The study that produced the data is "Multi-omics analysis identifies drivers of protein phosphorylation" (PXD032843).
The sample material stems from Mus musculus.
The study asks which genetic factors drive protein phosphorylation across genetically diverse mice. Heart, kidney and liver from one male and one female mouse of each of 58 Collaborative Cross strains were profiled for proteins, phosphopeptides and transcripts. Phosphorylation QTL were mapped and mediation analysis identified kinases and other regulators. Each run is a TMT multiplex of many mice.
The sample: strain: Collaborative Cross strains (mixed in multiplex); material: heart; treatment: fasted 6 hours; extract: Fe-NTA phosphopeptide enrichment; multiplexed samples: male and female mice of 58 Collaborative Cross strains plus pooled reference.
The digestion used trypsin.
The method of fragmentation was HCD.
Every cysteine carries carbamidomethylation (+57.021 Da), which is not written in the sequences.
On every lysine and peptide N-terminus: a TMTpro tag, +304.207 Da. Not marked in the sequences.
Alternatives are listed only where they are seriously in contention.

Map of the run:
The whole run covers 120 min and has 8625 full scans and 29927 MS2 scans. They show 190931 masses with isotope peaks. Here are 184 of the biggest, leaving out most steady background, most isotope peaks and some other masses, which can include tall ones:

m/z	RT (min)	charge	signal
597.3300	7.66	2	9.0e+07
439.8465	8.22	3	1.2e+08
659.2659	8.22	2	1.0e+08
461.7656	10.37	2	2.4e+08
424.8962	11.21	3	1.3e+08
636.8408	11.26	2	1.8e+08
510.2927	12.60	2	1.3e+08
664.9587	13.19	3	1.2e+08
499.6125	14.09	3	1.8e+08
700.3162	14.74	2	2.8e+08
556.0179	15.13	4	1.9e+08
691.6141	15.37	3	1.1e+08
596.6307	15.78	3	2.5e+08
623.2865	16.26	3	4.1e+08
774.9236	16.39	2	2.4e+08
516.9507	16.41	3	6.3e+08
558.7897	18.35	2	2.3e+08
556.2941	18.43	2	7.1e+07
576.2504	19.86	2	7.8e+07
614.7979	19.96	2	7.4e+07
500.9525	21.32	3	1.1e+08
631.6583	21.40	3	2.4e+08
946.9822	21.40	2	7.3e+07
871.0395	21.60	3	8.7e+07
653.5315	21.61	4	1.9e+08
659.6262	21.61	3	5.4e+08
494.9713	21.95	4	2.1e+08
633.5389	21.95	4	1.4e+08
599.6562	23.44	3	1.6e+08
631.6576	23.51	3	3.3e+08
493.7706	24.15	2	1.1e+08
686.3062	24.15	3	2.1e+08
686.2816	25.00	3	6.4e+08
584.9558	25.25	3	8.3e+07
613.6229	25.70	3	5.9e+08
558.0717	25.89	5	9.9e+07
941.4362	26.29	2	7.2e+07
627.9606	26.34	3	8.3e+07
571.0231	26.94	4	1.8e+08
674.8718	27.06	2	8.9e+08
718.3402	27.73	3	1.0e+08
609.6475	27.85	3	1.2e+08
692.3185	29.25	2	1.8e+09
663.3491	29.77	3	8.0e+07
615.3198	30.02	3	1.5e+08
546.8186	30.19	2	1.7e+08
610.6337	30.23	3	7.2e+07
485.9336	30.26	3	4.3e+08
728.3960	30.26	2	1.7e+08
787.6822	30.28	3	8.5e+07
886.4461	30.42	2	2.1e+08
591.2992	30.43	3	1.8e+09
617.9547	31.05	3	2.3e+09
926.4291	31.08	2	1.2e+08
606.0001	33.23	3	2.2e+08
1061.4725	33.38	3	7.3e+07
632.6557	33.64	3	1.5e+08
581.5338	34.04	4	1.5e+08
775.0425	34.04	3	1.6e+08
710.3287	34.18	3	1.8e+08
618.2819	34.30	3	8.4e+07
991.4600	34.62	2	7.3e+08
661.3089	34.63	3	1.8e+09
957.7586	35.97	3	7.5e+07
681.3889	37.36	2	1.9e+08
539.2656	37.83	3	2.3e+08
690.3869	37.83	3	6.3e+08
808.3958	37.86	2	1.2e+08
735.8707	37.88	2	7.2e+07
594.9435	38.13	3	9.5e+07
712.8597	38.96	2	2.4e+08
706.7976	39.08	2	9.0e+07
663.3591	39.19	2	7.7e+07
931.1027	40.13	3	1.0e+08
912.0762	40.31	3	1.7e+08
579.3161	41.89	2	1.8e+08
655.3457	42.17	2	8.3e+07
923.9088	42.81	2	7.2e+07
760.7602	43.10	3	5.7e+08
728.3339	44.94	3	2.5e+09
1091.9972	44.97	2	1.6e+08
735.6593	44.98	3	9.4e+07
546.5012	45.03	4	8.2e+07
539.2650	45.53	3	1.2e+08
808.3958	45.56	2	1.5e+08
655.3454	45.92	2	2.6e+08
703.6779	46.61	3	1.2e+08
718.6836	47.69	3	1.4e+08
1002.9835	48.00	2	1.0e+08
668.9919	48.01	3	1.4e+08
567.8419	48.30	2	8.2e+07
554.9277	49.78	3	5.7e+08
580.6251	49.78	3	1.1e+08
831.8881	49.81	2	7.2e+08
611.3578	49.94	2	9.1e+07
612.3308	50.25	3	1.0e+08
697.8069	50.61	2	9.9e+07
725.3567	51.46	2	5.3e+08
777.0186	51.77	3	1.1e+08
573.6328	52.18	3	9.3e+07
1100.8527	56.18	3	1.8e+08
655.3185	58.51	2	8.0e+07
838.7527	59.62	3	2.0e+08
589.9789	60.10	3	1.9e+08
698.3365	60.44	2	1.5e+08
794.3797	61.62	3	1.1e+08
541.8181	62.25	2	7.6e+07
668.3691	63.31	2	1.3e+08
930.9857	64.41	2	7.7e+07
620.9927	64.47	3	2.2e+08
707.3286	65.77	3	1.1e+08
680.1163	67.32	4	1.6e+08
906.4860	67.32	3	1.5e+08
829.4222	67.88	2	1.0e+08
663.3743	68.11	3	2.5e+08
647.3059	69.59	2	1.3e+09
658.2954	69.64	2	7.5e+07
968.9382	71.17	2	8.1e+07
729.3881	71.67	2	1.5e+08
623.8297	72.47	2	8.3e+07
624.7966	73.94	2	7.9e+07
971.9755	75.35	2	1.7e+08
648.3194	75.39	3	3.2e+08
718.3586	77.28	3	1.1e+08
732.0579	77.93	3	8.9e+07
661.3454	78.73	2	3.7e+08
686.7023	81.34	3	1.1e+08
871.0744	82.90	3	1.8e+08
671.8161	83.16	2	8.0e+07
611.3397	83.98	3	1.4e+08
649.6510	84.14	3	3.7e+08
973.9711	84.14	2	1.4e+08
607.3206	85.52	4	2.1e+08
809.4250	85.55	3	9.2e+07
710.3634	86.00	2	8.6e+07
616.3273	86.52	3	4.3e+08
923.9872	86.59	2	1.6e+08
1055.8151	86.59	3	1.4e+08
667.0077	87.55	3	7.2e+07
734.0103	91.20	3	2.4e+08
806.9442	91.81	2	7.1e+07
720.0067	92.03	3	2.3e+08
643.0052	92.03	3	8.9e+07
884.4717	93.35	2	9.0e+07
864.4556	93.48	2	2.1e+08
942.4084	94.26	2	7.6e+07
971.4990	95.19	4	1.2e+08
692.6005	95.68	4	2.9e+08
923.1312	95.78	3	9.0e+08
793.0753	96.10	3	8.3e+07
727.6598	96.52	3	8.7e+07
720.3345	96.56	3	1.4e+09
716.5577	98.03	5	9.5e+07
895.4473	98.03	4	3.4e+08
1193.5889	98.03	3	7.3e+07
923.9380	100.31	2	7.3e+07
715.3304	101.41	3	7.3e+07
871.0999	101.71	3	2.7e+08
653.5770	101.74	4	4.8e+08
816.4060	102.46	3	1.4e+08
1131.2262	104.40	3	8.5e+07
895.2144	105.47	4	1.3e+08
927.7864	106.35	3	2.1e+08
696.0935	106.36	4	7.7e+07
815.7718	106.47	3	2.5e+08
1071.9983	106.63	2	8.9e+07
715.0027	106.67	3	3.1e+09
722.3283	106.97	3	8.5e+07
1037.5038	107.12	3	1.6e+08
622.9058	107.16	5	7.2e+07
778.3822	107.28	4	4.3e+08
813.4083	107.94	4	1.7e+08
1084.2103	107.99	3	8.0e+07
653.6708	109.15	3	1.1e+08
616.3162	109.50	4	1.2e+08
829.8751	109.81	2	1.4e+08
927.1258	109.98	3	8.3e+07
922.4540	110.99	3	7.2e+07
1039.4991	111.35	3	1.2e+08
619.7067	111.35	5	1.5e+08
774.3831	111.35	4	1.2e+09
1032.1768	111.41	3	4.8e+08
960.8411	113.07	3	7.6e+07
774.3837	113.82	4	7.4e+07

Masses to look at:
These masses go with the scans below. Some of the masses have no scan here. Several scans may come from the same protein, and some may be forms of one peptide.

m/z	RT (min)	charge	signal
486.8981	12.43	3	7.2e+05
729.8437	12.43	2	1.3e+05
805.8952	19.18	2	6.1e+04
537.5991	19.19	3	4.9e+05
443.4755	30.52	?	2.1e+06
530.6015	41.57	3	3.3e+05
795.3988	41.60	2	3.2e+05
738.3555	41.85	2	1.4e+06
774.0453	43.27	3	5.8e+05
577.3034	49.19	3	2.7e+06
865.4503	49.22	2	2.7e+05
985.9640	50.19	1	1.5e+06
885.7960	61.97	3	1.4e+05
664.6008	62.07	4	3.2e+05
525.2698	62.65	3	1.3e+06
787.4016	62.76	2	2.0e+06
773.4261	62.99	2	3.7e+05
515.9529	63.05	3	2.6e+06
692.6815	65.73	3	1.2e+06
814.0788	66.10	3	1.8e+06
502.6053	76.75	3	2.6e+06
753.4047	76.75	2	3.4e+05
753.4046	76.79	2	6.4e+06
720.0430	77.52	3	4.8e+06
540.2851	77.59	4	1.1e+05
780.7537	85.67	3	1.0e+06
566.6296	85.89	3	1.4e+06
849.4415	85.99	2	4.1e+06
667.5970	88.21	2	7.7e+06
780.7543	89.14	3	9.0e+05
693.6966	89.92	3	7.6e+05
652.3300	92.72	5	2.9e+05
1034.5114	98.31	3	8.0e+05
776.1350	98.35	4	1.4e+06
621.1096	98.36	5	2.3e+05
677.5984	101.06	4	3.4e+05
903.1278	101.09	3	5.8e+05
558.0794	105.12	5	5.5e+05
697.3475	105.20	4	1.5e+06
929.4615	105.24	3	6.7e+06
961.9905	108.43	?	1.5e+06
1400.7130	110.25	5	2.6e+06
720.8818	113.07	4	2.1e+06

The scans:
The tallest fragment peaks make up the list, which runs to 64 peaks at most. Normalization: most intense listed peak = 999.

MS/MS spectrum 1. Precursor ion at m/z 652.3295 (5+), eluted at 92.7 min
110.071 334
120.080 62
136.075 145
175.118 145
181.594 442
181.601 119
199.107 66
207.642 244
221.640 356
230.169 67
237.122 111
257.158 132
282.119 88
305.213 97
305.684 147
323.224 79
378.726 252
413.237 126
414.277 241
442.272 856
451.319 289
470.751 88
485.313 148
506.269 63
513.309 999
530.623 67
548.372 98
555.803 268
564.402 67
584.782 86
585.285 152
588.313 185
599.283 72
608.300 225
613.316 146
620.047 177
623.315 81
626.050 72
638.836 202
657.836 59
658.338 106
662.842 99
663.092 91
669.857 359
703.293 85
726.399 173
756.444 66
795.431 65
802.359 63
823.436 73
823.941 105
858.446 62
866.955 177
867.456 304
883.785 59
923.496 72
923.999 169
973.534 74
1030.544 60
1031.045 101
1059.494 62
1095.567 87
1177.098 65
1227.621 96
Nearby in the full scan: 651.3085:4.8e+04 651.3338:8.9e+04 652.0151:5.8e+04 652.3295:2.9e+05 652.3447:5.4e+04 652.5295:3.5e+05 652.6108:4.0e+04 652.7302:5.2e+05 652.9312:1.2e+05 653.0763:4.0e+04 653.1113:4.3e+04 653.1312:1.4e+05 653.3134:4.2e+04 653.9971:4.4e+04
Assignments: 110.071 [H immonium] | 136.075 [Y immonium] | 175.118 [y1] | 199.107 [internal-PT] | 221.640 [b1 2+] | 257.158 [b2 2+] | 282.119 [internal-SGH] | 305.213 [tag ion] | 305.684 [b3 2+] | 378.726 [y6 2+] | 413.237 [y7-H3PO4 2+] | 414.277 [a1] | 442.272 [b1] | 470.751 [y8-H3PO4 2+] | 485.313 [a2] | 506.269 [y9-H3PO4 2+] | 513.309 [b2] | 555.803 [y10-H3PO4 2+] | 608.300 [b8 2+] | 613.316 [y11-H3PO4 2+] | 657.836 [b9 2+] | 669.857 [y12-H3PO4 2+] | 703.293 [internal-PPTYED] | 726.399 [y13-H3PO4 2+] | 756.444 [y6] | 823.436 [y15-H3PO4 2+] | 823.941 [y15-H3PO4 2+ isotope] | 866.955 [y16-H3PO4 2+] | 867.456 [y16-H3PO4 2+ isotope] | 923.496 [y17-H3PO4 2+] | 1030.544 [y19-H3PO4 2+] | 1031.045 [y19-H3PO4 2+ isotope]
Assignment: HAPPTYEDVISGHILDVADS(ph)PTNLRR (confidence 99%)
Source protein: Xin actin-binding repeat-containing protein 2 (Xirp2, Q4U4S6)

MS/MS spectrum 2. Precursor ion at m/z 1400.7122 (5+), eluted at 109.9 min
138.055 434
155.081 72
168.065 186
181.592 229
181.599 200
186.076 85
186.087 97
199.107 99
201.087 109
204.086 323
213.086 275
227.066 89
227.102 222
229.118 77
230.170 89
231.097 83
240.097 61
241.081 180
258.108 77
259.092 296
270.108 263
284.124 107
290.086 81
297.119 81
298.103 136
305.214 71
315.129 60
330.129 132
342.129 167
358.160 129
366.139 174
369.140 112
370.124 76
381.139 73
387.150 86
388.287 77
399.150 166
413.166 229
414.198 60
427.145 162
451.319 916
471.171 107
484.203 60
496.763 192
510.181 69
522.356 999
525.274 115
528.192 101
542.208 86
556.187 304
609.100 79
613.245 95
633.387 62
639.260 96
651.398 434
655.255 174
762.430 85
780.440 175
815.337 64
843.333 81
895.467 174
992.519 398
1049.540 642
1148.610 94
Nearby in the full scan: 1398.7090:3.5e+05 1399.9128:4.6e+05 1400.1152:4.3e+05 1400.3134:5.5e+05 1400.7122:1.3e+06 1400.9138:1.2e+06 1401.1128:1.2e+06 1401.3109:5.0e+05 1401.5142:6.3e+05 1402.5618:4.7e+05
Assignments: -
Assignment: no reliable match

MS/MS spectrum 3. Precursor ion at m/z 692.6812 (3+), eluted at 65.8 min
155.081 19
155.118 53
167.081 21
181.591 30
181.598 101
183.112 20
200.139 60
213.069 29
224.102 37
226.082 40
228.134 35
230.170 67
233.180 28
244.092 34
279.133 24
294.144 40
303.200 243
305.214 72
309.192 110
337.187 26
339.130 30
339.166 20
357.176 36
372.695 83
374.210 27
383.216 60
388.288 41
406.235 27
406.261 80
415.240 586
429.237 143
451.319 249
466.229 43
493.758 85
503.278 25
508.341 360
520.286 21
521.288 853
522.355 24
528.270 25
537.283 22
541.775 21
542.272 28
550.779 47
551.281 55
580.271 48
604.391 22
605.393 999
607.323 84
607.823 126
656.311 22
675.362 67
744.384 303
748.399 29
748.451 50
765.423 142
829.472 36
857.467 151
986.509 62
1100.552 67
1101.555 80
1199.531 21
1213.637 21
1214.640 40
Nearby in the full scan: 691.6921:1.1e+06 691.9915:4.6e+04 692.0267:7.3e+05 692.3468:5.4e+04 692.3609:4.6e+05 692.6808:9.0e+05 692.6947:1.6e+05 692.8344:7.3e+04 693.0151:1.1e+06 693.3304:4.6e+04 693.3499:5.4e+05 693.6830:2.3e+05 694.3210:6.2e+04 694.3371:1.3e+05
Assignments: 155.081 [internal-PG] | 200.139 [internal-NL-CO] | 226.082 [internal-EN-H2O] | 228.134 [internal-NL] | 244.092 [internal-EN] | 303.200 [y3 2+] | 305.214 [tag ion] | 339.166 [internal-IEN-H2O] | 357.176 [internal-IEN] | 383.216 [y4 2+] | 406.261 [b1] | 451.319 [y1] | 503.278 [b2-H2O] | 508.341 [y2] | 521.288 [b2] | 605.393 [y3] | 675.362 [b4] | 744.384 [b5-H3PO4] | 748.399 [y4-NH3] | 765.423 [y4] | 857.467 [b6-H3PO4] | 986.509 [b7-H3PO4] | 1100.552 [b8-H3PO4] | 1101.555 [b8-H3PO4 isotope] | 1213.637 [b9-H3PO4]
Assignment: TDPGS(ph)IENLCPGK (confidence 99%)
Source protein: Inositol hexakisphosphate and diphosphoinositol-pentakisphosphate kinase 1 (Ppip5k1, A2ARP1)

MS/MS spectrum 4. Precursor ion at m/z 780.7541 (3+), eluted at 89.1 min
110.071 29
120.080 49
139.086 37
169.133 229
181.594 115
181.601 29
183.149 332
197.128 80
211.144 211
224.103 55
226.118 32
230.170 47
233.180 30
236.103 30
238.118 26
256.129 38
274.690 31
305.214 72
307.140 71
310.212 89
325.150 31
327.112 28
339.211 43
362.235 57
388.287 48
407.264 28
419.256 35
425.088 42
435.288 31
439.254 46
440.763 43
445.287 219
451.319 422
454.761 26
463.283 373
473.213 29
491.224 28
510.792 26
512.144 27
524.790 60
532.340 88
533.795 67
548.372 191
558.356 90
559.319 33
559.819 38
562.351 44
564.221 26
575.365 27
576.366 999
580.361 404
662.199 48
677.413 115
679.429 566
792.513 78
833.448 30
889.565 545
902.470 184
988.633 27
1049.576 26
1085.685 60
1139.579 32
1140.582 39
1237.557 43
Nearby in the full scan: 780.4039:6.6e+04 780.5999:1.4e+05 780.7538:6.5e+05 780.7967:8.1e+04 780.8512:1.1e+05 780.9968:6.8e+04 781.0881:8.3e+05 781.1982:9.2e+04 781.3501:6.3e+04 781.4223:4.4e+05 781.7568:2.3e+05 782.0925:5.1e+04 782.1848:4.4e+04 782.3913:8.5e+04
Assignments: 169.133 [internal-PV-CO] | 183.149 [internal-IP-CO] | 197.128 [internal-PV] | 211.144 [internal-IP] | 238.118 [internal-PGT-H2O] | 256.129 [internal-PGT] | 305.214 [tag ion] | 310.212 [internal-VPI] | 362.235 [b1] | 407.264 [internal-PVPI] | 425.088 [internal-PCS(ph)] | 435.288 [a2] | 439.254 [internal-PIVE] | 445.287 [y5 2+] | 451.319 [y1] | 463.283 [b2] | 548.372 [a3] | 558.356 [b3-H2O] | 562.351 [y2-H2O] | 576.366 [b3] | 580.361 [y2] | 679.429 [y3] | 792.513 [y4] | 833.448 [b5] | 889.565 [y5] | 902.470 [b6-H3PO4] | 988.633 [y6] | 1085.685 [y7] | 1237.557 [b9-H2O]
Assignment: GTIPCS(ph)PGTPVPIVEK (confidence 95%)
Source protein: Xin actin-binding repeat-containing protein 2 (Xirp2, Q4U4S6)

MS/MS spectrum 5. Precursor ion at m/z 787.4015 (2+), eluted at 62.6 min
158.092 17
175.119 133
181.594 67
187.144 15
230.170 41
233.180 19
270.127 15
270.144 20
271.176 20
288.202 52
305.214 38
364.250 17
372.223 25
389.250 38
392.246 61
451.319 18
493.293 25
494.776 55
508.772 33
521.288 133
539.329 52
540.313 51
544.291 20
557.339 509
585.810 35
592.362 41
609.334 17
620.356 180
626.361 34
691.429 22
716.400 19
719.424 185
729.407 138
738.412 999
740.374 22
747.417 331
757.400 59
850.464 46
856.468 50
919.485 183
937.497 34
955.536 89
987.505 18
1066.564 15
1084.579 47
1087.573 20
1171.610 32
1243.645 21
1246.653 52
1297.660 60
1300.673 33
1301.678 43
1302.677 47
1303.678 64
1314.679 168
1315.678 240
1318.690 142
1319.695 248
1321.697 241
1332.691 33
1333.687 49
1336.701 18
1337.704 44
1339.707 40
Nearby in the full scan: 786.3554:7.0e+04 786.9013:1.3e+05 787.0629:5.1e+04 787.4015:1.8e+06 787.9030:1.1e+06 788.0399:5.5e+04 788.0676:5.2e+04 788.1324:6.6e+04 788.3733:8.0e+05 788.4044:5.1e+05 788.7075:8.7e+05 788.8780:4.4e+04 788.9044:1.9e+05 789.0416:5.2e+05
Assignments: 158.092 [y1-NH3] | 175.119 [y1] | 270.144 [internal-PAT] | 271.176 [y2-NH3] | 288.202 [y2] | 305.214 [tag ion] | 364.250 [a1] | 372.223 [y3-NH3] | 389.250 [y3] | 392.246 [b1] | 493.293 [a2] | 521.288 [b2] | 539.329 [y5-H2O] | 540.313 [y5-NH3] | 557.339 [y5] | 592.362 [a3] | 620.356 [b3] | 626.361 [y6-H3PO4] | 691.429 [a4] | 719.424 [b4] | 738.412 [p-H3PO4 2+] | 757.400 [y7-H3PO4] | 850.464 [b5] | 856.468 [y8-H3PO4] | 919.485 [b6-H3PO4] | 955.536 [y9-H3PO4] | 1084.579 [y10-H3PO4] | 1087.573 [b8-H3PO4]
Assignment: SEVVMS(ph)PATLR (confidence 99%)
Source protein: Xin actin-binding repeat-containing protein 2 (Xirp2, Q4U4S6)

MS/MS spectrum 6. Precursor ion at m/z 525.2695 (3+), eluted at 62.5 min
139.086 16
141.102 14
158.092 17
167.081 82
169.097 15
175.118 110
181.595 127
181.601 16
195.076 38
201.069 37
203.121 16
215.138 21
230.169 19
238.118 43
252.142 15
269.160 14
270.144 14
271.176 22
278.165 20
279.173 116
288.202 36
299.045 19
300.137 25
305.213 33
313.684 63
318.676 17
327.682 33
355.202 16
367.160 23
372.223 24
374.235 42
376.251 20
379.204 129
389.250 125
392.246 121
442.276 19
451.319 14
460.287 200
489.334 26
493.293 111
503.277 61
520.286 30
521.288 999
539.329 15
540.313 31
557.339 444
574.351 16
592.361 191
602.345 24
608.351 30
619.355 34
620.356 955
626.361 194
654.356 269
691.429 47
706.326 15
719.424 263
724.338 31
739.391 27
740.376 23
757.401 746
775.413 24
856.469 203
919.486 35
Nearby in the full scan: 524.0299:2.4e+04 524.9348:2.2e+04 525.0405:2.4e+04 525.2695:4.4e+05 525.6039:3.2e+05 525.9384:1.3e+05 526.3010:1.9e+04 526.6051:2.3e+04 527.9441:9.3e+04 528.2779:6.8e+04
The same neutral mass as scan 5, at another charge and at about the same time. Recurring here: scan 5's b1, b2, b3, b4, y1, y2, y3 and y5.
Assignments: 141.102 [internal-PA-CO] | 158.092 [y1-NH3] | 169.097 [internal-PA] | 175.118 [y1] | 215.138 [internal-TL] | 270.144 [internal-PAT] | 271.176 [y2-NH3] | 279.173 [y5 2+] | 288.202 [y2] | 299.045 [internal-MS(ph)] | 305.213 [tag ion] | 313.684 [y6-H3PO4 2+] | 372.223 [y3-NH3] | 379.204 [y7-H3PO4 2+] | 389.250 [y3] | 392.246 [b1] | 442.276 [y4-H2O] | 460.287 [y4] | 493.293 [a2] | 503.277 [b2-H2O] | 521.288 [b2] | 539.329 [y5-H2O] | 540.313 [y5-NH3] | 557.339 [y5] | 592.361 [a3] | 602.345 [b3-H2O] | 620.356 [b3] | 626.361 [y6-H3PO4] | 691.429 [a4] | 706.326 [y6-H2O] | 719.424 [b4] | 724.338 [y6] | 757.401 [y7-H3PO4] | 856.469 [y8-H3PO4] | 919.486 [b6-H3PO4]
Assignment: SEVVMS(ph)PATLR (confidence 99%)
Source protein: Xin actin-binding repeat-containing protein 2 (Xirp2, Q4U4S6)

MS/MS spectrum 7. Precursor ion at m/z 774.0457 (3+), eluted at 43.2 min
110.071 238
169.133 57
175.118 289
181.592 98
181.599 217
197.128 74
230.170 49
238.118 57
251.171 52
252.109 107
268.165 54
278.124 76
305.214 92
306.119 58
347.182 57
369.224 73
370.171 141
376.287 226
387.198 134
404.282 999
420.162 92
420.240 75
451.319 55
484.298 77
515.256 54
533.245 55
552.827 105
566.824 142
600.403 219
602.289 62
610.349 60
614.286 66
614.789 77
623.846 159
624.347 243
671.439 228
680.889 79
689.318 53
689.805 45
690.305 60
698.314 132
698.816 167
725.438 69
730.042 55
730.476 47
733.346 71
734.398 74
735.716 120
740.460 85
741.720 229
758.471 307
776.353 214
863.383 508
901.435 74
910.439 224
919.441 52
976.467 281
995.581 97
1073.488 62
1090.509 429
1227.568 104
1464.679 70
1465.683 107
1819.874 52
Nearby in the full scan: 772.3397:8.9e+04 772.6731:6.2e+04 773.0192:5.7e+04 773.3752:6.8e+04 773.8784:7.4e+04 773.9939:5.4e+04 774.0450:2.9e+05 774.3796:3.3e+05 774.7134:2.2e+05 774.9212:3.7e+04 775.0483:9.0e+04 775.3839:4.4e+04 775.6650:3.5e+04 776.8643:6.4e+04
Assignments: 110.071 [H immonium] | 169.133 [internal-PV-CO] | 175.118 [y1] | 197.128 [internal-PV] | 252.109 [internal-HN] | 268.165 [internal-PVA] | 305.214 [tag ion] | 370.171 [y3-NH3] | 376.287 [a1] | 387.198 [y3] | 404.282 [b1] | 515.256 [y5] | 566.824 [b9-H3PO4 2+] | 600.403 [b3] | 602.289 [y6] | 614.286 [y12 2+] | 614.789 [y12 2+ isotope] | 623.846 [b10-H3PO4 2+] | 624.347 [b10-H3PO4 2+ isotope] | 671.439 [b4] | 689.318 [y7] | 730.476 [a5] | 740.460 [b5-H2O] | 758.471 [b5] | 776.353 [y8] | 863.383 [y9] | 976.467 [y10] | 995.581 [b8-H3PO4] | 1073.488 [y11-NH3] | 1090.509 [y11] | 1227.568 [y12] | 1464.679 [y15-H3PO4] | 1465.683 [y15-H3PO4 isotope]
Assignment: VPVASPS(ph)AHNISSSSGAPDR (confidence 90%); or VPVAS(ph)PSAHNISSSSGAPDR (confidence 5%)
Source protein: Serine/threonine-protein kinase MARK2 (Mark2, Q05512)

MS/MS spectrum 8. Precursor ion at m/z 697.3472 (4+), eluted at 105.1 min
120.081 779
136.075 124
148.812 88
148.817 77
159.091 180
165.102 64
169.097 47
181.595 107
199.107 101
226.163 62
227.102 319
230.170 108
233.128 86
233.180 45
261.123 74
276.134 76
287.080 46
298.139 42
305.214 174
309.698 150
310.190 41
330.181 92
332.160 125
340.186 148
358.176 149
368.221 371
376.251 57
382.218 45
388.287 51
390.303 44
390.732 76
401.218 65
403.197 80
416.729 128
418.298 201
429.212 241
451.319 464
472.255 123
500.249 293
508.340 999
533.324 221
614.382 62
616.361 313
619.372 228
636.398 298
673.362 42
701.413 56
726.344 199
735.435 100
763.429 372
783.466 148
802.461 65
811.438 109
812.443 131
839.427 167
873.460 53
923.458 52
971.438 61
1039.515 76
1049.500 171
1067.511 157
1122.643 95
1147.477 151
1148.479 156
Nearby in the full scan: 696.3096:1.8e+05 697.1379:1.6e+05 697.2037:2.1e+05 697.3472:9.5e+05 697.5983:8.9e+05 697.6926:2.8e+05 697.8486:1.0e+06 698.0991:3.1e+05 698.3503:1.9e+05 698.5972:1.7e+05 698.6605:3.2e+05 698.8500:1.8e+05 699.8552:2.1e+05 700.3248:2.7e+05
Assignments: 120.081 [F immonium] | 136.075 [Y immonium] | 169.097 [internal-AP] | 199.107 [internal-PE-CO] | 226.163 [y1 2+] | 227.102 [internal-PE] | 233.128 [internal-PY-CO] | 261.123 [internal-PY] | 276.134 [internal-FQ] | 298.139 [internal-APE] | 305.214 [tag ion] | 310.190 [y3-NH3 2+] | 332.160 [internal-PYA] | 340.186 [internal-PEL] | 358.176 [internal-PPY] | 390.303 [a1] | 403.197 [internal-PYAA] | 418.298 [b1] | 429.212 [internal-PPYA] | 451.319 [y1] | 500.249 [internal-PPYAA] | 508.340 [y2] | 533.324 [b2] | 616.361 [b3-H3PO4] | 619.372 [y3-NH3] | 636.398 [y3] | 763.429 [b4-H3PO4] | 783.466 [y4] | 923.458 [b5-H3PO4] | 1067.511 [b7-H3PO4] | 1122.643 [y7] | 1147.477 [b7-H2O] | 1148.479 [b7-H2O isotope]
Assignment: LDT(ph)FCGSPPYAAPELFQGK (confidence 99%)
Source protein: Serine/threonine-protein kinase MARK2 (Mark2, Q05512) (or a close relative)

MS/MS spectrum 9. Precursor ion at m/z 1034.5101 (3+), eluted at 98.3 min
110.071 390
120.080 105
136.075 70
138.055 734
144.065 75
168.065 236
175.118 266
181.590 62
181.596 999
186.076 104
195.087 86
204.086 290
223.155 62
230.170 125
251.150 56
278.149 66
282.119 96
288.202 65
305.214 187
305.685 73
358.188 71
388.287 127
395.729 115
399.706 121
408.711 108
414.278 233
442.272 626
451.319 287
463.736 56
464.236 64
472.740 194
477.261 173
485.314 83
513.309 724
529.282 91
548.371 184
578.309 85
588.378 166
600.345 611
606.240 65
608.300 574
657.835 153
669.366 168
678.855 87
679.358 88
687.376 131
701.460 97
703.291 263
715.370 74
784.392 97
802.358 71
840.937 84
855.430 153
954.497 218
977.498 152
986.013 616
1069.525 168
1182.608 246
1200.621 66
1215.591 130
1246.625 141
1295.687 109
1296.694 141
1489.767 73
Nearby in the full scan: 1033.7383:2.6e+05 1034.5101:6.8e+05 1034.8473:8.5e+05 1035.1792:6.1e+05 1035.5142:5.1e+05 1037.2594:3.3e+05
Relative to scan 1, the neutral mass is about 156.10 Da lighter. The peaks in common include that scan's b1, b2, b3 2+, b8 2+, b9 2+ and y1. Moved by the same mass: that scan's y6 to 600.345 (y5 here).
Assignments: 110.071 [H immonium] | 136.075 [Y immonium] | 175.118 [y1] | 195.087 [internal-GH] | 223.155 [internal-HI-CO] | 251.150 [internal-HI] | 282.119 [internal-SGH] | 288.202 [y2] | 305.214 [tag ion] | 305.685 [b3 2+] | 395.729 [b5-H2O 2+] | 414.278 [a1] | 442.272 [b1] | 477.261 [b6-H2O 2+] | 485.314 [a2] | 513.309 [b2] | 600.345 [y5] | 606.240 [internal-PTYED] | 608.300 [b8 2+] | 657.835 [b9 2+] | 669.366 [y6-H3PO4] | 703.291 [internal-PPTYED] | 784.392 [y7-H3PO4] | 855.430 [y8-H3PO4] | 954.497 [y9-H3PO4] | 1069.525 [y10-H3PO4] | 1182.608 [y11-H3PO4] | 1215.591 [b8] | 1295.687 [y12-H3PO4] | 1296.694 [y12-H3PO4 isotope] | 1489.767 [y14-H3PO4]
Assignment: HAPPTYEDVISGHILDVADS(ph)PTNLR (confidence 99%)
Source protein: Xin actin-binding repeat-containing protein 2 (Xirp2, Q4U4S6)

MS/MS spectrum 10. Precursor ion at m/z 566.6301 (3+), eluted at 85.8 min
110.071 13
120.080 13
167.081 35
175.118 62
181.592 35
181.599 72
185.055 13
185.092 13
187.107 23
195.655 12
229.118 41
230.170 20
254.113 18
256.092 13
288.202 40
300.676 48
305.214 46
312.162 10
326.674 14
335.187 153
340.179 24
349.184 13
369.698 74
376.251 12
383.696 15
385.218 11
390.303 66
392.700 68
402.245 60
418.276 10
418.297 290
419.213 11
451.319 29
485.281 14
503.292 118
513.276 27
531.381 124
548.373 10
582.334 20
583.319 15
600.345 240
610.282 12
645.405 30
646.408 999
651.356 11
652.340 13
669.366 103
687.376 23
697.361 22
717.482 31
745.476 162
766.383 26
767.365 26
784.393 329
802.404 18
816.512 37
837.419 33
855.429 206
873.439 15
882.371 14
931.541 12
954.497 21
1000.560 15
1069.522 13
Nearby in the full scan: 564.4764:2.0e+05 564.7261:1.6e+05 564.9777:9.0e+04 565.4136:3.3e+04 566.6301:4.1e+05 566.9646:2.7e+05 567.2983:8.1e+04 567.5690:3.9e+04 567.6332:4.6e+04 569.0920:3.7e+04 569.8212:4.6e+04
Relative to scan 9, this peptide measures about 1403.64 Da lighter. The peaks in common include that scan's y1, y2 and y5.
Assignments: 175.118 [y1] | 229.118 [internal-LD] | 288.202 [y2] | 300.676 [y5 2+] | 305.214 [tag ion] | 335.187 [y6-H3PO4 2+] | 385.218 [y3-NH3] | 390.303 [a1] | 392.700 [y7-H3PO4 2+] | 402.245 [y3] | 418.297 [b1] | 485.281 [y4-H2O] | 503.292 [y4] | 531.381 [b2] | 582.334 [y5-H2O] | 583.319 [y5-NH3] | 600.345 [y5] | 646.408 [b3] | 669.366 [y6-H3PO4] | 717.482 [a4] | 745.476 [b4] | 784.393 [y7-H3PO4] | 816.512 [b5] | 855.429 [y8-H3PO4] | 882.371 [y7] | 931.541 [b6] | 954.497 [y9-H3PO4] | 1000.560 [b7-H3PO4] | 1069.522 [y10-H3PO4]
Assignment: ILDVADS(ph)PTNLR (confidence 99%)
Source protein: Xin actin-binding repeat-containing protein 2 (Xirp2, Q4U4S6)

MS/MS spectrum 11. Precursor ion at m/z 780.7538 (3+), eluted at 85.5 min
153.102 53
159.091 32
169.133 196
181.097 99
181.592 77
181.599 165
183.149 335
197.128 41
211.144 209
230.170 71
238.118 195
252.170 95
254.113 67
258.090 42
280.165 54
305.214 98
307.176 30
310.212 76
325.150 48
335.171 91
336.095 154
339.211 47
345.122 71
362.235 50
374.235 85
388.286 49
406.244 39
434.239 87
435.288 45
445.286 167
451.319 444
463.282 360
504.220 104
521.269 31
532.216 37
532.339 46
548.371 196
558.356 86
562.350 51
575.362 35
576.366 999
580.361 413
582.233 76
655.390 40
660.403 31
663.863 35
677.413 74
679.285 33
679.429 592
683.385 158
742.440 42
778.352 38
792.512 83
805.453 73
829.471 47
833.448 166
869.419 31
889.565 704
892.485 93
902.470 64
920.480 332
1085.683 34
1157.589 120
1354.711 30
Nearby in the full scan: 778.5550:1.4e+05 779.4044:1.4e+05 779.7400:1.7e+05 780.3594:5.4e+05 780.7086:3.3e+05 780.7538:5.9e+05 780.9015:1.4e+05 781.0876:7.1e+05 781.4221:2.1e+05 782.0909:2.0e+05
Same precursor as scan 4, but 4 min earlier. A modification may sit on another residue here, which would move the fragments between the two sites. Recurring here: that scan's b5, y1, y2, y3, y4, y5, y5 2+ and y7.
Assignments: 169.133 [internal-PV-CO] | 183.149 [internal-IP-CO] | 197.128 [internal-PV] | 211.144 [internal-IP] | 258.090 [internal-PC] | 305.214 [tag ion] | 310.212 [internal-VPI] | 336.095 [internal-PGT(ph)] | 345.122 [internal-PCS] | 362.235 [b1] | 435.288 [a2] | 445.286 [y5 2+] | 451.319 [y1] | 463.282 [b2] | 532.216 [internal-PGT(ph)PV] | 548.371 [a3] | 558.356 [b3-H2O] | 562.350 [y2-H2O] | 576.366 [b3] | 580.361 [y2] | 679.429 [y3] | 792.512 [y4] | 805.453 [a5] | 833.448 [b5] | 889.565 [y5] | 892.485 [a6] | 902.470 [b6-H2O] | 920.480 [b6] | 1085.683 [y7] | 1157.589 [b9-H3PO4]
Assignment: GTIPCSPGT(ph)PVPIVEK (confidence 95%)
Source protein: Xin actin-binding repeat-containing protein 2 (Xirp2, Q4U4S6)

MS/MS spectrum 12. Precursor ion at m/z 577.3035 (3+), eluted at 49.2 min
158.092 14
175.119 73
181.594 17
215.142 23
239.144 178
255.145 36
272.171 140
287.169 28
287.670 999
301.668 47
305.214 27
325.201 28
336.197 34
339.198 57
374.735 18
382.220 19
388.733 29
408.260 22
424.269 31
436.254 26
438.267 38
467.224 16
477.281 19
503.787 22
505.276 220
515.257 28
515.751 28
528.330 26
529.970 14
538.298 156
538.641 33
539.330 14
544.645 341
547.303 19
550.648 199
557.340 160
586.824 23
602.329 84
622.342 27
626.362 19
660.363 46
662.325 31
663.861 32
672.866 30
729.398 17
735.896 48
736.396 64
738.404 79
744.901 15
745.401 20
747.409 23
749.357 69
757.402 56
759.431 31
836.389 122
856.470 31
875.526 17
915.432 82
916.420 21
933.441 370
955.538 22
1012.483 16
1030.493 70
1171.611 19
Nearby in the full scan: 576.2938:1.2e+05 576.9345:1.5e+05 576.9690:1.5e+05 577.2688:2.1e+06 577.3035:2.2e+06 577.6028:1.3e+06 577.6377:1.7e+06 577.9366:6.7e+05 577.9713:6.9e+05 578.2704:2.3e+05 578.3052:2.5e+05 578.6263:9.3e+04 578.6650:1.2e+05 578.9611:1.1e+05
Compared with scan 5, the neutral mass is about 156.10 Da heavier. Shared peaks include scan 5's y1 and y5. Shifted by that mass: that scan's b4 to 875.526 (b5 here).
Assignments: 158.092 [y1-NH3] | 175.119 [y1] | 305.214 [tag ion] | 339.198 [b3 2+] | 388.733 [b4 2+] | 438.267 [b5 2+] | 503.787 [b6 2+] | 538.298 [b7-H3PO4 2+] | 539.330 [y5-H2O] | 544.645 [p-H3PO4 3+] | 557.340 [y5] | 586.824 [b8-H3PO4 2+] | 622.342 [b9-H3PO4 2+] | 626.362 [y6-H3PO4] | 660.363 [b3-NH3] | 662.325 [b9-H2O 2+] | 672.866 [b10-H3PO4 2+] | 757.402 [y7-H3PO4] | 759.431 [b4-NH3] | 856.470 [y8-H3PO4] | 875.526 [b5] | 955.538 [y9-H3PO4] | 1171.611 [y11-H3PO4]
Assignment: RSEVVMS(ph)PATLR (confidence 99%)
Source protein: Xin actin-binding repeat-containing protein 2 (Xirp2, Q4U4S6)

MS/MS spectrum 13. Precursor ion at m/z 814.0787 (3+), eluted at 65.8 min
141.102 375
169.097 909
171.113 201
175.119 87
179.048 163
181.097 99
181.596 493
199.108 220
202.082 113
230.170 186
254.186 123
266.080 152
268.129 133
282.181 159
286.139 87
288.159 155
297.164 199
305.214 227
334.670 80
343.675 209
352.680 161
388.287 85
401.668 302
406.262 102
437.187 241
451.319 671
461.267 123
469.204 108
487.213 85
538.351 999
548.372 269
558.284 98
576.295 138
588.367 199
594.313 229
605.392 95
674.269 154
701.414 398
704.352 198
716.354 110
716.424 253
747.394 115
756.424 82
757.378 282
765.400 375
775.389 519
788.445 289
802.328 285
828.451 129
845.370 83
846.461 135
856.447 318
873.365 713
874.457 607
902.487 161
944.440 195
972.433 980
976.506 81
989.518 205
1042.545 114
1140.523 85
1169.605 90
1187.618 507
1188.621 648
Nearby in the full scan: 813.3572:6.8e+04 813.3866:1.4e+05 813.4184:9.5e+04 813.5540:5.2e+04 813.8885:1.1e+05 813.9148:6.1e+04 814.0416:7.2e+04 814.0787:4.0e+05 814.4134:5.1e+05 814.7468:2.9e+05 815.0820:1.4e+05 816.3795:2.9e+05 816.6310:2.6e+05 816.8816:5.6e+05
Assignments: 141.102 [internal-PA-CO] | 169.097 [internal-PA] | 171.113 [internal-AV] | 181.097 [internal-PT-H2O] | 199.108 [internal-PT] | 202.082 [internal-SN] | 268.129 [internal-PTS-H2O] | 282.181 [internal-PAI] | 286.139 [internal-PTS] | 305.214 [tag ion] | 451.319 [y1] | 461.267 [b2-H3PO4] | 487.213 [internal-PTSNS] | 538.351 [y2] | 576.295 [b3-H3PO4] | 594.313 [y8 2+] | 674.269 [b3] | 701.414 [y3] | 704.352 [b4-H3PO4] | 775.389 [b5-H3PO4] | 788.445 [y4] | 802.328 [b4] | 845.370 [a5] | 873.365 [b5] | 874.457 [b6-H3PO4] | 902.487 [y5] | 944.440 [a6] | 972.433 [b6] | 989.518 [y6] | 1042.545 [b8-H3PO4] | 1140.523 [b8] | 1169.605 [y8-H2O] | 1187.618 [y8] | 1188.621 [y8 isotope]
Assignment: SS(ph)DQAVPAIPTSNSYSK (confidence 60%); or S(ph)SDQAVPAIPTSNSYSK (confidence 35%)
Source protein: Serine/threonine-protein kinase MARK2 (Mark2, Q05512)

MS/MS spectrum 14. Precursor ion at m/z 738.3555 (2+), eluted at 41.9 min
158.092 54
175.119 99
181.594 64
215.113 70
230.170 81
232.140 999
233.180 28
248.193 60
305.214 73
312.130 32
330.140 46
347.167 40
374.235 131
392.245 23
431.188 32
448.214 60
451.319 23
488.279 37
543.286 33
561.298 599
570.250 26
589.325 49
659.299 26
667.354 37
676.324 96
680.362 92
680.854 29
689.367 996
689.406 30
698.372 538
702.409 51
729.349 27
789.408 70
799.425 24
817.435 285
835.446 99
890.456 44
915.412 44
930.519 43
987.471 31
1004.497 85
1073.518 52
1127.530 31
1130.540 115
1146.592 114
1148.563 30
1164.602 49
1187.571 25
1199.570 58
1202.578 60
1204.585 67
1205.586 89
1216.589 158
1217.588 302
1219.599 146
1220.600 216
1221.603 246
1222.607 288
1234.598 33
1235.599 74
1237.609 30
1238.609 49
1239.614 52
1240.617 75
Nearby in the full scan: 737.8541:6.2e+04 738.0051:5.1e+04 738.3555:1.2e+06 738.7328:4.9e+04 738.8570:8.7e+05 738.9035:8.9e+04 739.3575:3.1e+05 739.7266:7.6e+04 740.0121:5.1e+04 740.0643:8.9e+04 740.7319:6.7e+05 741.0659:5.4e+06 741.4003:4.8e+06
Assignments: 158.092 [y1-NH3] | 175.119 [y1] | 215.113 [y2-NH3] | 232.140 [y2] | 305.214 [tag ion] | 330.140 [y3-NH3] | 347.167 [y3] | 431.188 [y4-NH3] | 448.214 [y4] | 488.279 [b2-H3PO4] | 543.286 [y5-H2O] | 561.298 [y5] | 589.325 [b3-H3PO4] | 676.324 [y6] | 689.367 [p-H3PO4 2+] | 702.409 [b4-H3PO4] | 729.349 [p-H2O 2+] | 789.408 [y7] | 817.435 [b5-H3PO4] | 890.456 [y8] | 915.412 [b5] | 930.519 [b6-H3PO4] | 987.471 [y9-NH3] | 1004.497 [y9] | 1146.592 [b8-H3PO4]
Assignment: S(ph)NTLDITDGR (confidence 99%)
Source protein: FRY like transcription coactivator (Fryl, F8VQ05)

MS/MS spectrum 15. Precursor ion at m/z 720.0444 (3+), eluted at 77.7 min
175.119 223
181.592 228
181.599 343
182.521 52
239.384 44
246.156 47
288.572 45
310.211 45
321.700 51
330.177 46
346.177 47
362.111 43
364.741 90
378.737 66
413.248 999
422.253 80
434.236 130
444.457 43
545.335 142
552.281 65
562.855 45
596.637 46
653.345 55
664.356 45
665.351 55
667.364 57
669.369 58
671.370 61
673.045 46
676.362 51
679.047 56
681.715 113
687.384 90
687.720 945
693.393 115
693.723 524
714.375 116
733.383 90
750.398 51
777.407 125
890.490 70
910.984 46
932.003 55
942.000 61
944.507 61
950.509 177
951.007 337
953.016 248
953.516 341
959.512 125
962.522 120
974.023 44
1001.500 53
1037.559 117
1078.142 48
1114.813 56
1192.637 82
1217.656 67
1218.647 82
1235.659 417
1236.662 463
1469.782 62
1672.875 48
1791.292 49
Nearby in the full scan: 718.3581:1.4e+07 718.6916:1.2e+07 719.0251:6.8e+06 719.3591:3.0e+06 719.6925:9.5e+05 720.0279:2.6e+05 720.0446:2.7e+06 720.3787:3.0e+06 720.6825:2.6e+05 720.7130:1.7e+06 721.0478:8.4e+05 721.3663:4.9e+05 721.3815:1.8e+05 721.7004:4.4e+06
Assignments: 175.119 [y1] | 246.156 [y2] | 321.700 [b3-NH3 2+] | 330.177 [y3-NH3] | 346.177 [internal-PTF] | 362.111 [internal-PPS(ph)] | 378.737 [b4 2+] | 413.248 [b5-H3PO4 2+] | 434.236 [y4] | 545.335 [b2-NH3] | 552.281 [b7-H2O 2+] | 676.362 [y6] | 687.384 [p-H3PO4 3+] | 714.375 [p-NH3 3+] | 777.407 [y7] | 890.490 [y8] | 1037.559 [y9] | 1217.656 [y11-H2O] | 1235.659 [y11] | 1236.662 [y11 isotope]
Assignment: TRPPS(ph)PTFITIESTAR (confidence 99%)
Source protein: Xin actin-binding repeat-containing protein 2 (Xirp2, Q4U4S6)

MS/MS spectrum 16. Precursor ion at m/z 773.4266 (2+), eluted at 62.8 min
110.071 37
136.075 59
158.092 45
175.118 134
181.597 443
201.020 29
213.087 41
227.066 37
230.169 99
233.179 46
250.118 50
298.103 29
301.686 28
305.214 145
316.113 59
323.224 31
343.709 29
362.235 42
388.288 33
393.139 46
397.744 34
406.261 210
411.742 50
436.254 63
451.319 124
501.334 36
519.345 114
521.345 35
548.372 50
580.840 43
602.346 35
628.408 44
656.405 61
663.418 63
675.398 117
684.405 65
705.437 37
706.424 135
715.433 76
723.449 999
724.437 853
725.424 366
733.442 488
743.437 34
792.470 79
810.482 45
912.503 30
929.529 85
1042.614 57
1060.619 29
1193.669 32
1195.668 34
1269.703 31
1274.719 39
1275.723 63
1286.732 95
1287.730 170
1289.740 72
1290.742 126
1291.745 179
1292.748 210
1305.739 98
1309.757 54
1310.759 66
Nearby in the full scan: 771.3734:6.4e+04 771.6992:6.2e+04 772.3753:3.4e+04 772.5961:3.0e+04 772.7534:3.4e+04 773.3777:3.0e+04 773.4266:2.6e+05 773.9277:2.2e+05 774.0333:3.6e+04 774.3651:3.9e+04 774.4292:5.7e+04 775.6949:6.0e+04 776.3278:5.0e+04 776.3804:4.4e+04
Assignments: 110.071 [H immonium] | 158.092 [y1-NH3] | 175.118 [y1] | 305.214 [tag ion] | 406.261 [b1] | 411.742 [b5-H3PO4 2+] | 436.254 [internal-PPLQ] | 501.334 [b2-H2O] | 519.345 [b2] | 580.840 [b8-H3PO4 2+] | 628.408 [a3] | 656.405 [b3] | 706.424 [y6-NH3] | 723.449 [y6] | 724.437 [p-H3PO4 2+] | 725.424 [b4-H3PO4] | 792.470 [y7-H3PO4] | 929.529 [y8-H3PO4] | 1042.614 [y9-H3PO4]
Assignment: TLHS(ph)PPLQLR (confidence 99%)
Source protein: Inositol hexakisphosphate and diphosphoinositol-pentakisphosphate kinase 1 (Ppip5k1, A2ARP1)

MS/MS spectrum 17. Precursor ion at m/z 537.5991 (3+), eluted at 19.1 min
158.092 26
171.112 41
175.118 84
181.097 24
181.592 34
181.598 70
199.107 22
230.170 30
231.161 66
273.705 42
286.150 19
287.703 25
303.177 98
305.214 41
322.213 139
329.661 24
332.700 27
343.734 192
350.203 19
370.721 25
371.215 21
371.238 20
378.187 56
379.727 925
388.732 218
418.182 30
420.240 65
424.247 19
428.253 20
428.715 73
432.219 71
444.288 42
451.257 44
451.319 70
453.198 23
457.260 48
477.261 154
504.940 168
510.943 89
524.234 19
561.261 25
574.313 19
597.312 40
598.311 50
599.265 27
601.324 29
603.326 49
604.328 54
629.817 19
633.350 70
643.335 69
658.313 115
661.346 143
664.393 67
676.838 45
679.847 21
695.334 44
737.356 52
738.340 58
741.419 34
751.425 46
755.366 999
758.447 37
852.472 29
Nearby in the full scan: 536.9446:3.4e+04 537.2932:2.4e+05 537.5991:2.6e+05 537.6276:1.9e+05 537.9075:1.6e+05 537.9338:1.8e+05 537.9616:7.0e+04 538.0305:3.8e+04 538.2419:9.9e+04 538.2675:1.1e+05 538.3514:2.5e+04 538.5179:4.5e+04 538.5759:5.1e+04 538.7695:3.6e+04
Assignments: 158.092 [y1-NH3] | 175.118 [y1] | 231.161 [b1 2+] | 286.150 [y3-NH3] | 287.703 [b2 2+] | 303.177 [y3] | 305.214 [tag ion] | 322.213 [b3-H3PO4 2+] | 329.661 [y6 2+] | 378.187 [y7 2+] | 379.727 [b4-H3PO4 2+] | 428.253 [b5-H3PO4 2+] | 428.715 [b4 2+] | 432.219 [y4] | 453.198 [internal-PPEE] | 504.940 [p-H3PO4 3+] | 524.234 [internal-PPEEA] | 561.261 [y5] | 658.313 [y6] | 737.356 [y7-H2O] | 738.340 [y7-NH3] | 755.366 [y7] | 758.447 [b4-H3PO4]
Assignment: RLS(ph)DPPEEAGR (confidence 99%)
Source protein: COX assembly mitochondrial protein 2 homolog (Cmc2, Q8K199)

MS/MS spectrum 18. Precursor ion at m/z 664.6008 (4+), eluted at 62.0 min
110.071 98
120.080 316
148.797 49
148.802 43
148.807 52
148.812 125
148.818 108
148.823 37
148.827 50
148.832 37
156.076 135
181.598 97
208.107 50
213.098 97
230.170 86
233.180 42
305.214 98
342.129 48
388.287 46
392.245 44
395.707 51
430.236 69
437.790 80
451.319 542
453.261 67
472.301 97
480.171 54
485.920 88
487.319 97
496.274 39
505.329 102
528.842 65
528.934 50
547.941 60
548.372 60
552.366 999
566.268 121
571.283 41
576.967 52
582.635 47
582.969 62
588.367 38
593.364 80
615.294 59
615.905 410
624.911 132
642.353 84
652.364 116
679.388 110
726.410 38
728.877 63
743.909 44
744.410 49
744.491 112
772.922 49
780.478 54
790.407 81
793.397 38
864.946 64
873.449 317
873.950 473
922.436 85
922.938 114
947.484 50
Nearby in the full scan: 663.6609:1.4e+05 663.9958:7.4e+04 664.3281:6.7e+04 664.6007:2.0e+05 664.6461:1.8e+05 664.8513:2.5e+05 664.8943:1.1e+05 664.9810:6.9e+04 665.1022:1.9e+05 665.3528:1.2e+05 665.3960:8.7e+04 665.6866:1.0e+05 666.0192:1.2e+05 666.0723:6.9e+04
Assignments: 110.071 [H immonium] | 120.080 [F immonium] | 305.214 [tag ion] | 437.790 [b2 2+] | 451.319 [y1] | 472.301 [b3-H3PO4 2+] | 485.920 [b7 3+] | 528.842 [b4-H3PO4 2+] | 528.934 [b8 3+] | 547.941 [b9 3+] | 552.366 [y2] | 593.364 [b5-H3PO4 2+] | 615.294 [b11 3+] | 642.353 [b5 2+] | 679.388 [b7-H3PO4 2+] | 743.909 [b8-H3PO4 2+] | 744.410 [b8-H3PO4 2+ isotope] | 873.449 [b11-H3PO4 2+] | 873.950 [b11-H3PO4 2+ isotope] | 922.436 [b11 2+] | 922.938 [b11 2+ isotope]
Assignment: KHS(ph)LEGDEGSDFITK (confidence 99%)
Source protein: Gamma-taxilin (Txlng, Q8BHN1)

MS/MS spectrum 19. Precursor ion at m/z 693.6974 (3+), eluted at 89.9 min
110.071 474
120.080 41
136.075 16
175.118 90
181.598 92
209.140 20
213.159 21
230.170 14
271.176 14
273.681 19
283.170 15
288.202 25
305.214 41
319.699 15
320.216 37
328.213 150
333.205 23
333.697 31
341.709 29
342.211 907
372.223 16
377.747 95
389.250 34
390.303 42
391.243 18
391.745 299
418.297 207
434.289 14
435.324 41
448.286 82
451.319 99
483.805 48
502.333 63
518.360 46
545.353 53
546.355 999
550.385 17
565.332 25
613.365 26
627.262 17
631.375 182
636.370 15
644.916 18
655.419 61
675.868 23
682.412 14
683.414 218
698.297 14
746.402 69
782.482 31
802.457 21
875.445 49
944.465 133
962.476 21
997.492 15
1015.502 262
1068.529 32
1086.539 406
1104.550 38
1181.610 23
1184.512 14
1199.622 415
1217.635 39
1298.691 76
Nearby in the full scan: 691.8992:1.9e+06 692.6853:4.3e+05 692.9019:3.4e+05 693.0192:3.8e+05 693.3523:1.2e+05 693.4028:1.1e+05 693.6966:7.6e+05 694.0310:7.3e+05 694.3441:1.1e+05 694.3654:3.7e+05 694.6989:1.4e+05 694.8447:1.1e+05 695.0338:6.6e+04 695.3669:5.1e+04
Assignments: 110.071 [H immonium] | 175.118 [y1] | 213.159 [internal-VL] | 271.176 [y2-NH3] | 288.202 [y2] | 305.214 [tag ion] | 333.205 [b3-H2O 2+] | 333.697 [b3-NH3 2+] | 342.211 [b3 2+] | 372.223 [y3-NH3] | 389.250 [y3] | 390.303 [a1] | 391.745 [b4 2+] | 418.297 [b1] | 448.286 [b5 2+] | 483.805 [b6 2+] | 502.333 [y4] | 518.360 [a2] | 546.355 [b2] | 613.365 [y5-H2O] | 631.375 [y5] | 655.419 [a3] | 675.868 [b10-H3PO4 2+] | 683.414 [b3] | 746.402 [y6] | 782.482 [b4] | 875.445 [y7] | 944.465 [y8-H3PO4] | 1015.502 [y9-H3PO4] | 1086.539 [y10-H3PO4] | 1184.512 [y10] | 1199.622 [y11-H3PO4] | 1298.691 [y12-H3PO4]
Assignment: LQHVLAAS(ph)EDELTLR (confidence 99%)
Source protein: Xin actin-binding repeat-containing protein 2 (Xirp2, Q4U4S6)

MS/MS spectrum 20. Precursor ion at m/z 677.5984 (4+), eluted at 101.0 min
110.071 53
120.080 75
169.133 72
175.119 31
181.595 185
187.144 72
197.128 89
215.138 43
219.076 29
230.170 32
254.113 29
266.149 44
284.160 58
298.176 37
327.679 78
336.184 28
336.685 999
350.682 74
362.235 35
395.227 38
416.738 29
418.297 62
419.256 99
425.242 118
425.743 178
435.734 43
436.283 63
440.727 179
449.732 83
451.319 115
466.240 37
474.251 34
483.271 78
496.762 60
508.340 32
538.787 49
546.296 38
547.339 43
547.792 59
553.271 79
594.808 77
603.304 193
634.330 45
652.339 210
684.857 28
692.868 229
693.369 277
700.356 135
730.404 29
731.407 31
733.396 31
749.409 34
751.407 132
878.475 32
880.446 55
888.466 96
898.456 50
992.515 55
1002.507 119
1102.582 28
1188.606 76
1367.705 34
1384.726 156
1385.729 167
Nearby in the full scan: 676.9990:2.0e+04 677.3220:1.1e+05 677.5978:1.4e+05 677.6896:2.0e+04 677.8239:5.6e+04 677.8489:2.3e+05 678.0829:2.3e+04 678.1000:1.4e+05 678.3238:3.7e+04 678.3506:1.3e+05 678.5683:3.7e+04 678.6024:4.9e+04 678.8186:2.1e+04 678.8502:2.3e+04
Assignments: 110.071 [H immonium] | 120.080 [F immonium] | 175.119 [y1] | 266.149 [internal-PVS-H2O] | 284.160 [internal-PVS] | 362.235 [b1] | 419.256 [b2] | 435.734 [y8-H2O 2+] | 466.240 [y4] | 553.271 [y5] | 594.808 [y11 2+] | 603.304 [b4-H3PO4] | 634.330 [y6-H2O] | 652.339 [y6] | 692.868 [y13 2+] | 693.369 [y13 2+ isotope] | 700.356 [b5-H3PO4] | 733.396 [y7-H2O] | 749.409 [y14 2+] | 751.407 [y7] | 888.466 [y8] | 898.456 [b7-H3PO4] | 1002.507 [y9] | 1188.606 [y11] | 1367.705 [y13-NH3] | 1384.726 [y13] | 1385.729 [y13 isotope]
Assignment: GGDS(ph)PPTITIPVSVNHVVSGSFR (confidence 99%)
Source protein: Xin actin-binding repeat-containing protein 2 (Xirp2, Q4U4S6)

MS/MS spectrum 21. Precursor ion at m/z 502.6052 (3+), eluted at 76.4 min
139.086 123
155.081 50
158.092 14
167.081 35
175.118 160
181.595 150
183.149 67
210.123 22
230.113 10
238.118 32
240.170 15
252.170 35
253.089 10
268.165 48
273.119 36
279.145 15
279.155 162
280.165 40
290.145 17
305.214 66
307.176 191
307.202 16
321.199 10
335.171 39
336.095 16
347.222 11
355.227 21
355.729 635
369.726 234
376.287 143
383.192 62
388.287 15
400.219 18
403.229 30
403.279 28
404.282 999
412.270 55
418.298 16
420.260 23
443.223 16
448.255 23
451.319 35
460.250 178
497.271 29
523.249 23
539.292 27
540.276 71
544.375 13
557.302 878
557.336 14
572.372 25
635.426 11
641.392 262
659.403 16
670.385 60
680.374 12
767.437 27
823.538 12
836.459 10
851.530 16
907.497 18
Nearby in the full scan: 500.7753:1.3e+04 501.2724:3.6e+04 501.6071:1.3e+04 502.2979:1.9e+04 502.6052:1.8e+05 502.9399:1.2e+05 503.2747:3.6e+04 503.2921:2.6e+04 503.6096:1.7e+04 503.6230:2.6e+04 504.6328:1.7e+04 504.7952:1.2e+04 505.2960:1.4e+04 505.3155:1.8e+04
Assignments: 155.081 [internal-PG] | 158.092 [y1-NH3] | 175.118 [y1] | 268.165 [internal-LPG] | 273.119 [y2-NH3] | 279.155 [y5 2+] | 290.145 [y2] | 305.214 [tag ion] | 336.095 [internal-PAS(ph)] | 376.287 [a1] | 383.192 [internal-PGLD] | 403.229 [y3] | 404.282 [b1] | 443.223 [y4-NH3] | 460.250 [y4] | 539.292 [y5-H2O] | 540.276 [y5-NH3] | 544.375 [a3] | 557.302 [y5] | 572.372 [b3] | 641.392 [b4-H3PO4] | 670.385 [y6] | 767.437 [y7] | 836.459 [y8-H3PO4] | 851.530 [b6-H3PO4] | 907.497 [y9-H3PO4]
Assignment: VPAS(ph)PLPGLDR (confidence 99%)
Source protein: Serine/threonine-protein kinase MARK2 (Mark2, Q05512)

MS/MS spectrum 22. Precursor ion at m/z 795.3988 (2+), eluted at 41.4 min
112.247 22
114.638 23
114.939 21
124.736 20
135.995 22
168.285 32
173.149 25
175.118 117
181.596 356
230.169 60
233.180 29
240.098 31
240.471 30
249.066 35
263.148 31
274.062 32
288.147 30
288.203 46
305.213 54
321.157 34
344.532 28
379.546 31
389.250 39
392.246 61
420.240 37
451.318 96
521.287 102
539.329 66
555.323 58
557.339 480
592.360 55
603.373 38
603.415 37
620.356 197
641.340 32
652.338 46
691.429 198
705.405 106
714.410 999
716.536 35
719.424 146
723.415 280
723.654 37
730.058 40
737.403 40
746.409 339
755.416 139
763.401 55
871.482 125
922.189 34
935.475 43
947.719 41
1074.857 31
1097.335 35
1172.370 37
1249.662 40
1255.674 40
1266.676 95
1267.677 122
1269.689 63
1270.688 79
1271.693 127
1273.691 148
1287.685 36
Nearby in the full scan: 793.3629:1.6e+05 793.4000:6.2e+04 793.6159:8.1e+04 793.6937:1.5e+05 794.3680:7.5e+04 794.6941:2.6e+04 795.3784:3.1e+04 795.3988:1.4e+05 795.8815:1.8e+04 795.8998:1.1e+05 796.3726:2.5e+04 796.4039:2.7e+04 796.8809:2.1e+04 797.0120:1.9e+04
Compared with scan 5, this peptide measures about 15.99 Da heavier. Shared peaks include scan 5's b1, b2, b3, b4, y1, y2, y3 and y5.
Assignments: 175.118 [y1] | 288.203 [y2] | 305.213 [tag ion] | 389.250 [y3] | 392.246 [b1] | 521.287 [b2] | 539.329 [y5-H2O] | 557.339 [y5] | 592.360 [a3] | 620.356 [b3] | 691.429 [a4] | 719.424 [b4] | 746.409 [p-H3PO4 2+] | 763.401 [p-CH4SO 2+] | 935.475 [b6-H3PO4]
Assignment: SEVVM(ox)S(ph)PATLR (confidence 99%)
Source protein: Xin actin-binding repeat-containing protein 2 (Xirp2, Q4U4S6)

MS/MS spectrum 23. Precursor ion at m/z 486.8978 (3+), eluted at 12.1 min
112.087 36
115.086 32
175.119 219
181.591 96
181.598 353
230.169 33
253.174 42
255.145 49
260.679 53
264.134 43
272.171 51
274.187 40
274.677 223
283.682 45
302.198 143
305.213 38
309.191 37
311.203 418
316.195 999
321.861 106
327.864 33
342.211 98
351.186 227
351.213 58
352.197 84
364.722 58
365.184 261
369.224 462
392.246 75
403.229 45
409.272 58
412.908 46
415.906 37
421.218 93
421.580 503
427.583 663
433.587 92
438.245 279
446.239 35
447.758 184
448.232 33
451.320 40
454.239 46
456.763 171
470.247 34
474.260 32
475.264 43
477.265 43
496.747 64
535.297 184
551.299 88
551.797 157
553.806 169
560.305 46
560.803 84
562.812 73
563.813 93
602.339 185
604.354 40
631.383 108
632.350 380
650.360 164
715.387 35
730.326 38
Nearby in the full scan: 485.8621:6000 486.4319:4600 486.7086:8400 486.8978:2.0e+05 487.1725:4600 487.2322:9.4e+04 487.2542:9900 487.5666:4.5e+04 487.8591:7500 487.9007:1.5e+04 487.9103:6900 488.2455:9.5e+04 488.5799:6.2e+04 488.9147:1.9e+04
Assignments: 112.087 [R-NH3 immonium] | 175.119 [y1] | 255.145 [y2-NH3] | 272.171 [y2] | 274.677 [b2 2+] | 305.213 [tag ion] | 316.195 [b3-H3PO4 2+] | 351.213 [y3-H2O] | 352.197 [y3-NH3] | 364.722 [b4-H3PO4 2+] | 365.184 [b3 2+] | 369.224 [y3] | 392.246 [b1] | 438.245 [y4-H3PO4] | 454.239 [p-H3PO4 3+] | 496.747 [b6-H3PO4 2+] | 535.297 [y5-H3PO4] | 631.383 [b3-H3PO4] | 632.350 [y6-H3PO4] | 730.326 [y6]
Assignment: SRT(ph)PPS(ph)PPR (confidence 98%)
Source protein: Xin actin-binding repeat-containing protein 2 (Xirp2, Q4U4S6)

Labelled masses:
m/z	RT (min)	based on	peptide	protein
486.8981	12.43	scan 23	SRT(ph)PPS(ph)PPR	Xirp2
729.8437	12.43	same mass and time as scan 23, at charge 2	SRT(ph)PPS(ph)PPR	Xirp2
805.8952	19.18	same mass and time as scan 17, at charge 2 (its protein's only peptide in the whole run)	RLS(ph)DPPEEAGR	Cmc2 (rests on one peptide)
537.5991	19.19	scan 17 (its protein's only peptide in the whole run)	RLS(ph)DPPEEAGR	Cmc2 (rests on one peptide)
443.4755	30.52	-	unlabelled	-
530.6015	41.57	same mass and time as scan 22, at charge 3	SEVVM(ox)S(ph)PATLR	Xirp2
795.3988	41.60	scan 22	SEVVM(ox)S(ph)PATLR	Xirp2
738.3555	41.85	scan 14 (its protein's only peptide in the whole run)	S(ph)NTLDITDGR	Fryl (rests on one peptide)
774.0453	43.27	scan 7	VPVASPS(ph)AHNISSSSGAPDR (site uncertain)	Mark2
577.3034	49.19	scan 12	RSEVVMS(ph)PATLR	Xirp2
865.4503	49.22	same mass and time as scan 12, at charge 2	RSEVVMS(ph)PATLR	Xirp2
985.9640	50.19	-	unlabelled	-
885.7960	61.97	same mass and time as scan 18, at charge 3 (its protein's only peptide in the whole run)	KHS(ph)LEGDEGSDFITK	Txlng (rests on one peptide)
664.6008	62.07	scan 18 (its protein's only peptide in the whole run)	KHS(ph)LEGDEGSDFITK	Txlng (rests on one peptide)
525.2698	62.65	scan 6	SEVVMS(ph)PATLR	Xirp2
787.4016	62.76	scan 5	SEVVMS(ph)PATLR	Xirp2
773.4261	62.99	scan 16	TLHS(ph)PPLQLR	Ppip5k1
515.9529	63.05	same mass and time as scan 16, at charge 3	TLHS(ph)PPLQLR	Ppip5k1
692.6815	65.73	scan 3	TDPGS(ph)IENLCPGK	Ppip5k1
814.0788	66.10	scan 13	SS(ph)DQAVPAIPTSNSYSK (site uncertain)	Mark2
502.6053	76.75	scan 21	VPAS(ph)PLPGLDR	Mark2
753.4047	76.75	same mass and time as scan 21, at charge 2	VPAS(ph)PLPGLDR	Mark2
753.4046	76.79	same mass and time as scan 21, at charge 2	VPAS(ph)PLPGLDR	Mark2
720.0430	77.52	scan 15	TRPPS(ph)PTFITIESTAR	Xirp2
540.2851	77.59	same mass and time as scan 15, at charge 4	TRPPS(ph)PTFITIESTAR	Xirp2
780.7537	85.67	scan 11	GTIPCSPGT(ph)PVPIVEK	Xirp2
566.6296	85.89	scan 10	ILDVADS(ph)PTNLR	Xirp2
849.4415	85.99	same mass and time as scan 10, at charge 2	ILDVADS(ph)PTNLR	Xirp2
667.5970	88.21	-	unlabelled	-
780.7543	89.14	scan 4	GTIPCS(ph)PGTPVPIVEK	Xirp2
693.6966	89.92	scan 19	LQHVLAAS(ph)EDELTLR	Xirp2
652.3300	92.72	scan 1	HAPPTYEDVISGHILDVADS(ph)PTNLRR	Xirp2
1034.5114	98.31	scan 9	HAPPTYEDVISGHILDVADS(ph)PTNLR	Xirp2
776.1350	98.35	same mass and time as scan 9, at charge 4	HAPPTYEDVISGHILDVADS(ph)PTNLR	Xirp2
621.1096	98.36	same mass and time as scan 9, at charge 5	HAPPTYEDVISGHILDVADS(ph)PTNLR	Xirp2
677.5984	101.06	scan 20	GGDS(ph)PPTITIPVSVNHVVSGSFR	Xirp2
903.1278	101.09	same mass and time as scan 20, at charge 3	GGDS(ph)PPTITIPVSVNHVVSGSFR	Xirp2
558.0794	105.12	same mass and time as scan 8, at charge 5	LDT(ph)FCGSPPYAAPELFQGK	Mark2 (or a close relative)
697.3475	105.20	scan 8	LDT(ph)FCGSPPYAAPELFQGK	Mark2 (or a close relative)
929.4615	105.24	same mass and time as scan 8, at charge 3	LDT(ph)FCGSPPYAAPELFQGK	Mark2 (or a close relative)
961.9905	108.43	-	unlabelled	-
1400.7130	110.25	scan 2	unlabelled	-
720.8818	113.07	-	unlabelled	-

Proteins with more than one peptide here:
- Scans 1, 4, 5, 6, 9, 10, 11, 12, 15, 19, 20, 22 and 23: 10 peptides of Xin actin-binding repeat-containing protein 2 (Xirp2, Q4U4S6). These scans cover residues 2383-2397, 2856-2871, 2908-2916, 2935-2962, 2971-2993 and 3187-3212 of its 3784 residues.
- Scans 3 and 16: 2 peptides of Inositol hexakisphosphate and diphosphoinositol-pentakisphosphate kinase 1 (Ppip5k1, A2ARP1). These scans cover residues 935-947 and 1144-1153 of its 1436 residues.
- Scans 7, 8, 13 and 21: 4 peptides of Serine/threonine-protein kinase MARK2 (Mark2, Q05512). These scans cover residues 206-224, 408-424, 450-460 and 562-581 of its 776 residues. 1 of the peptides could also come from a close relative.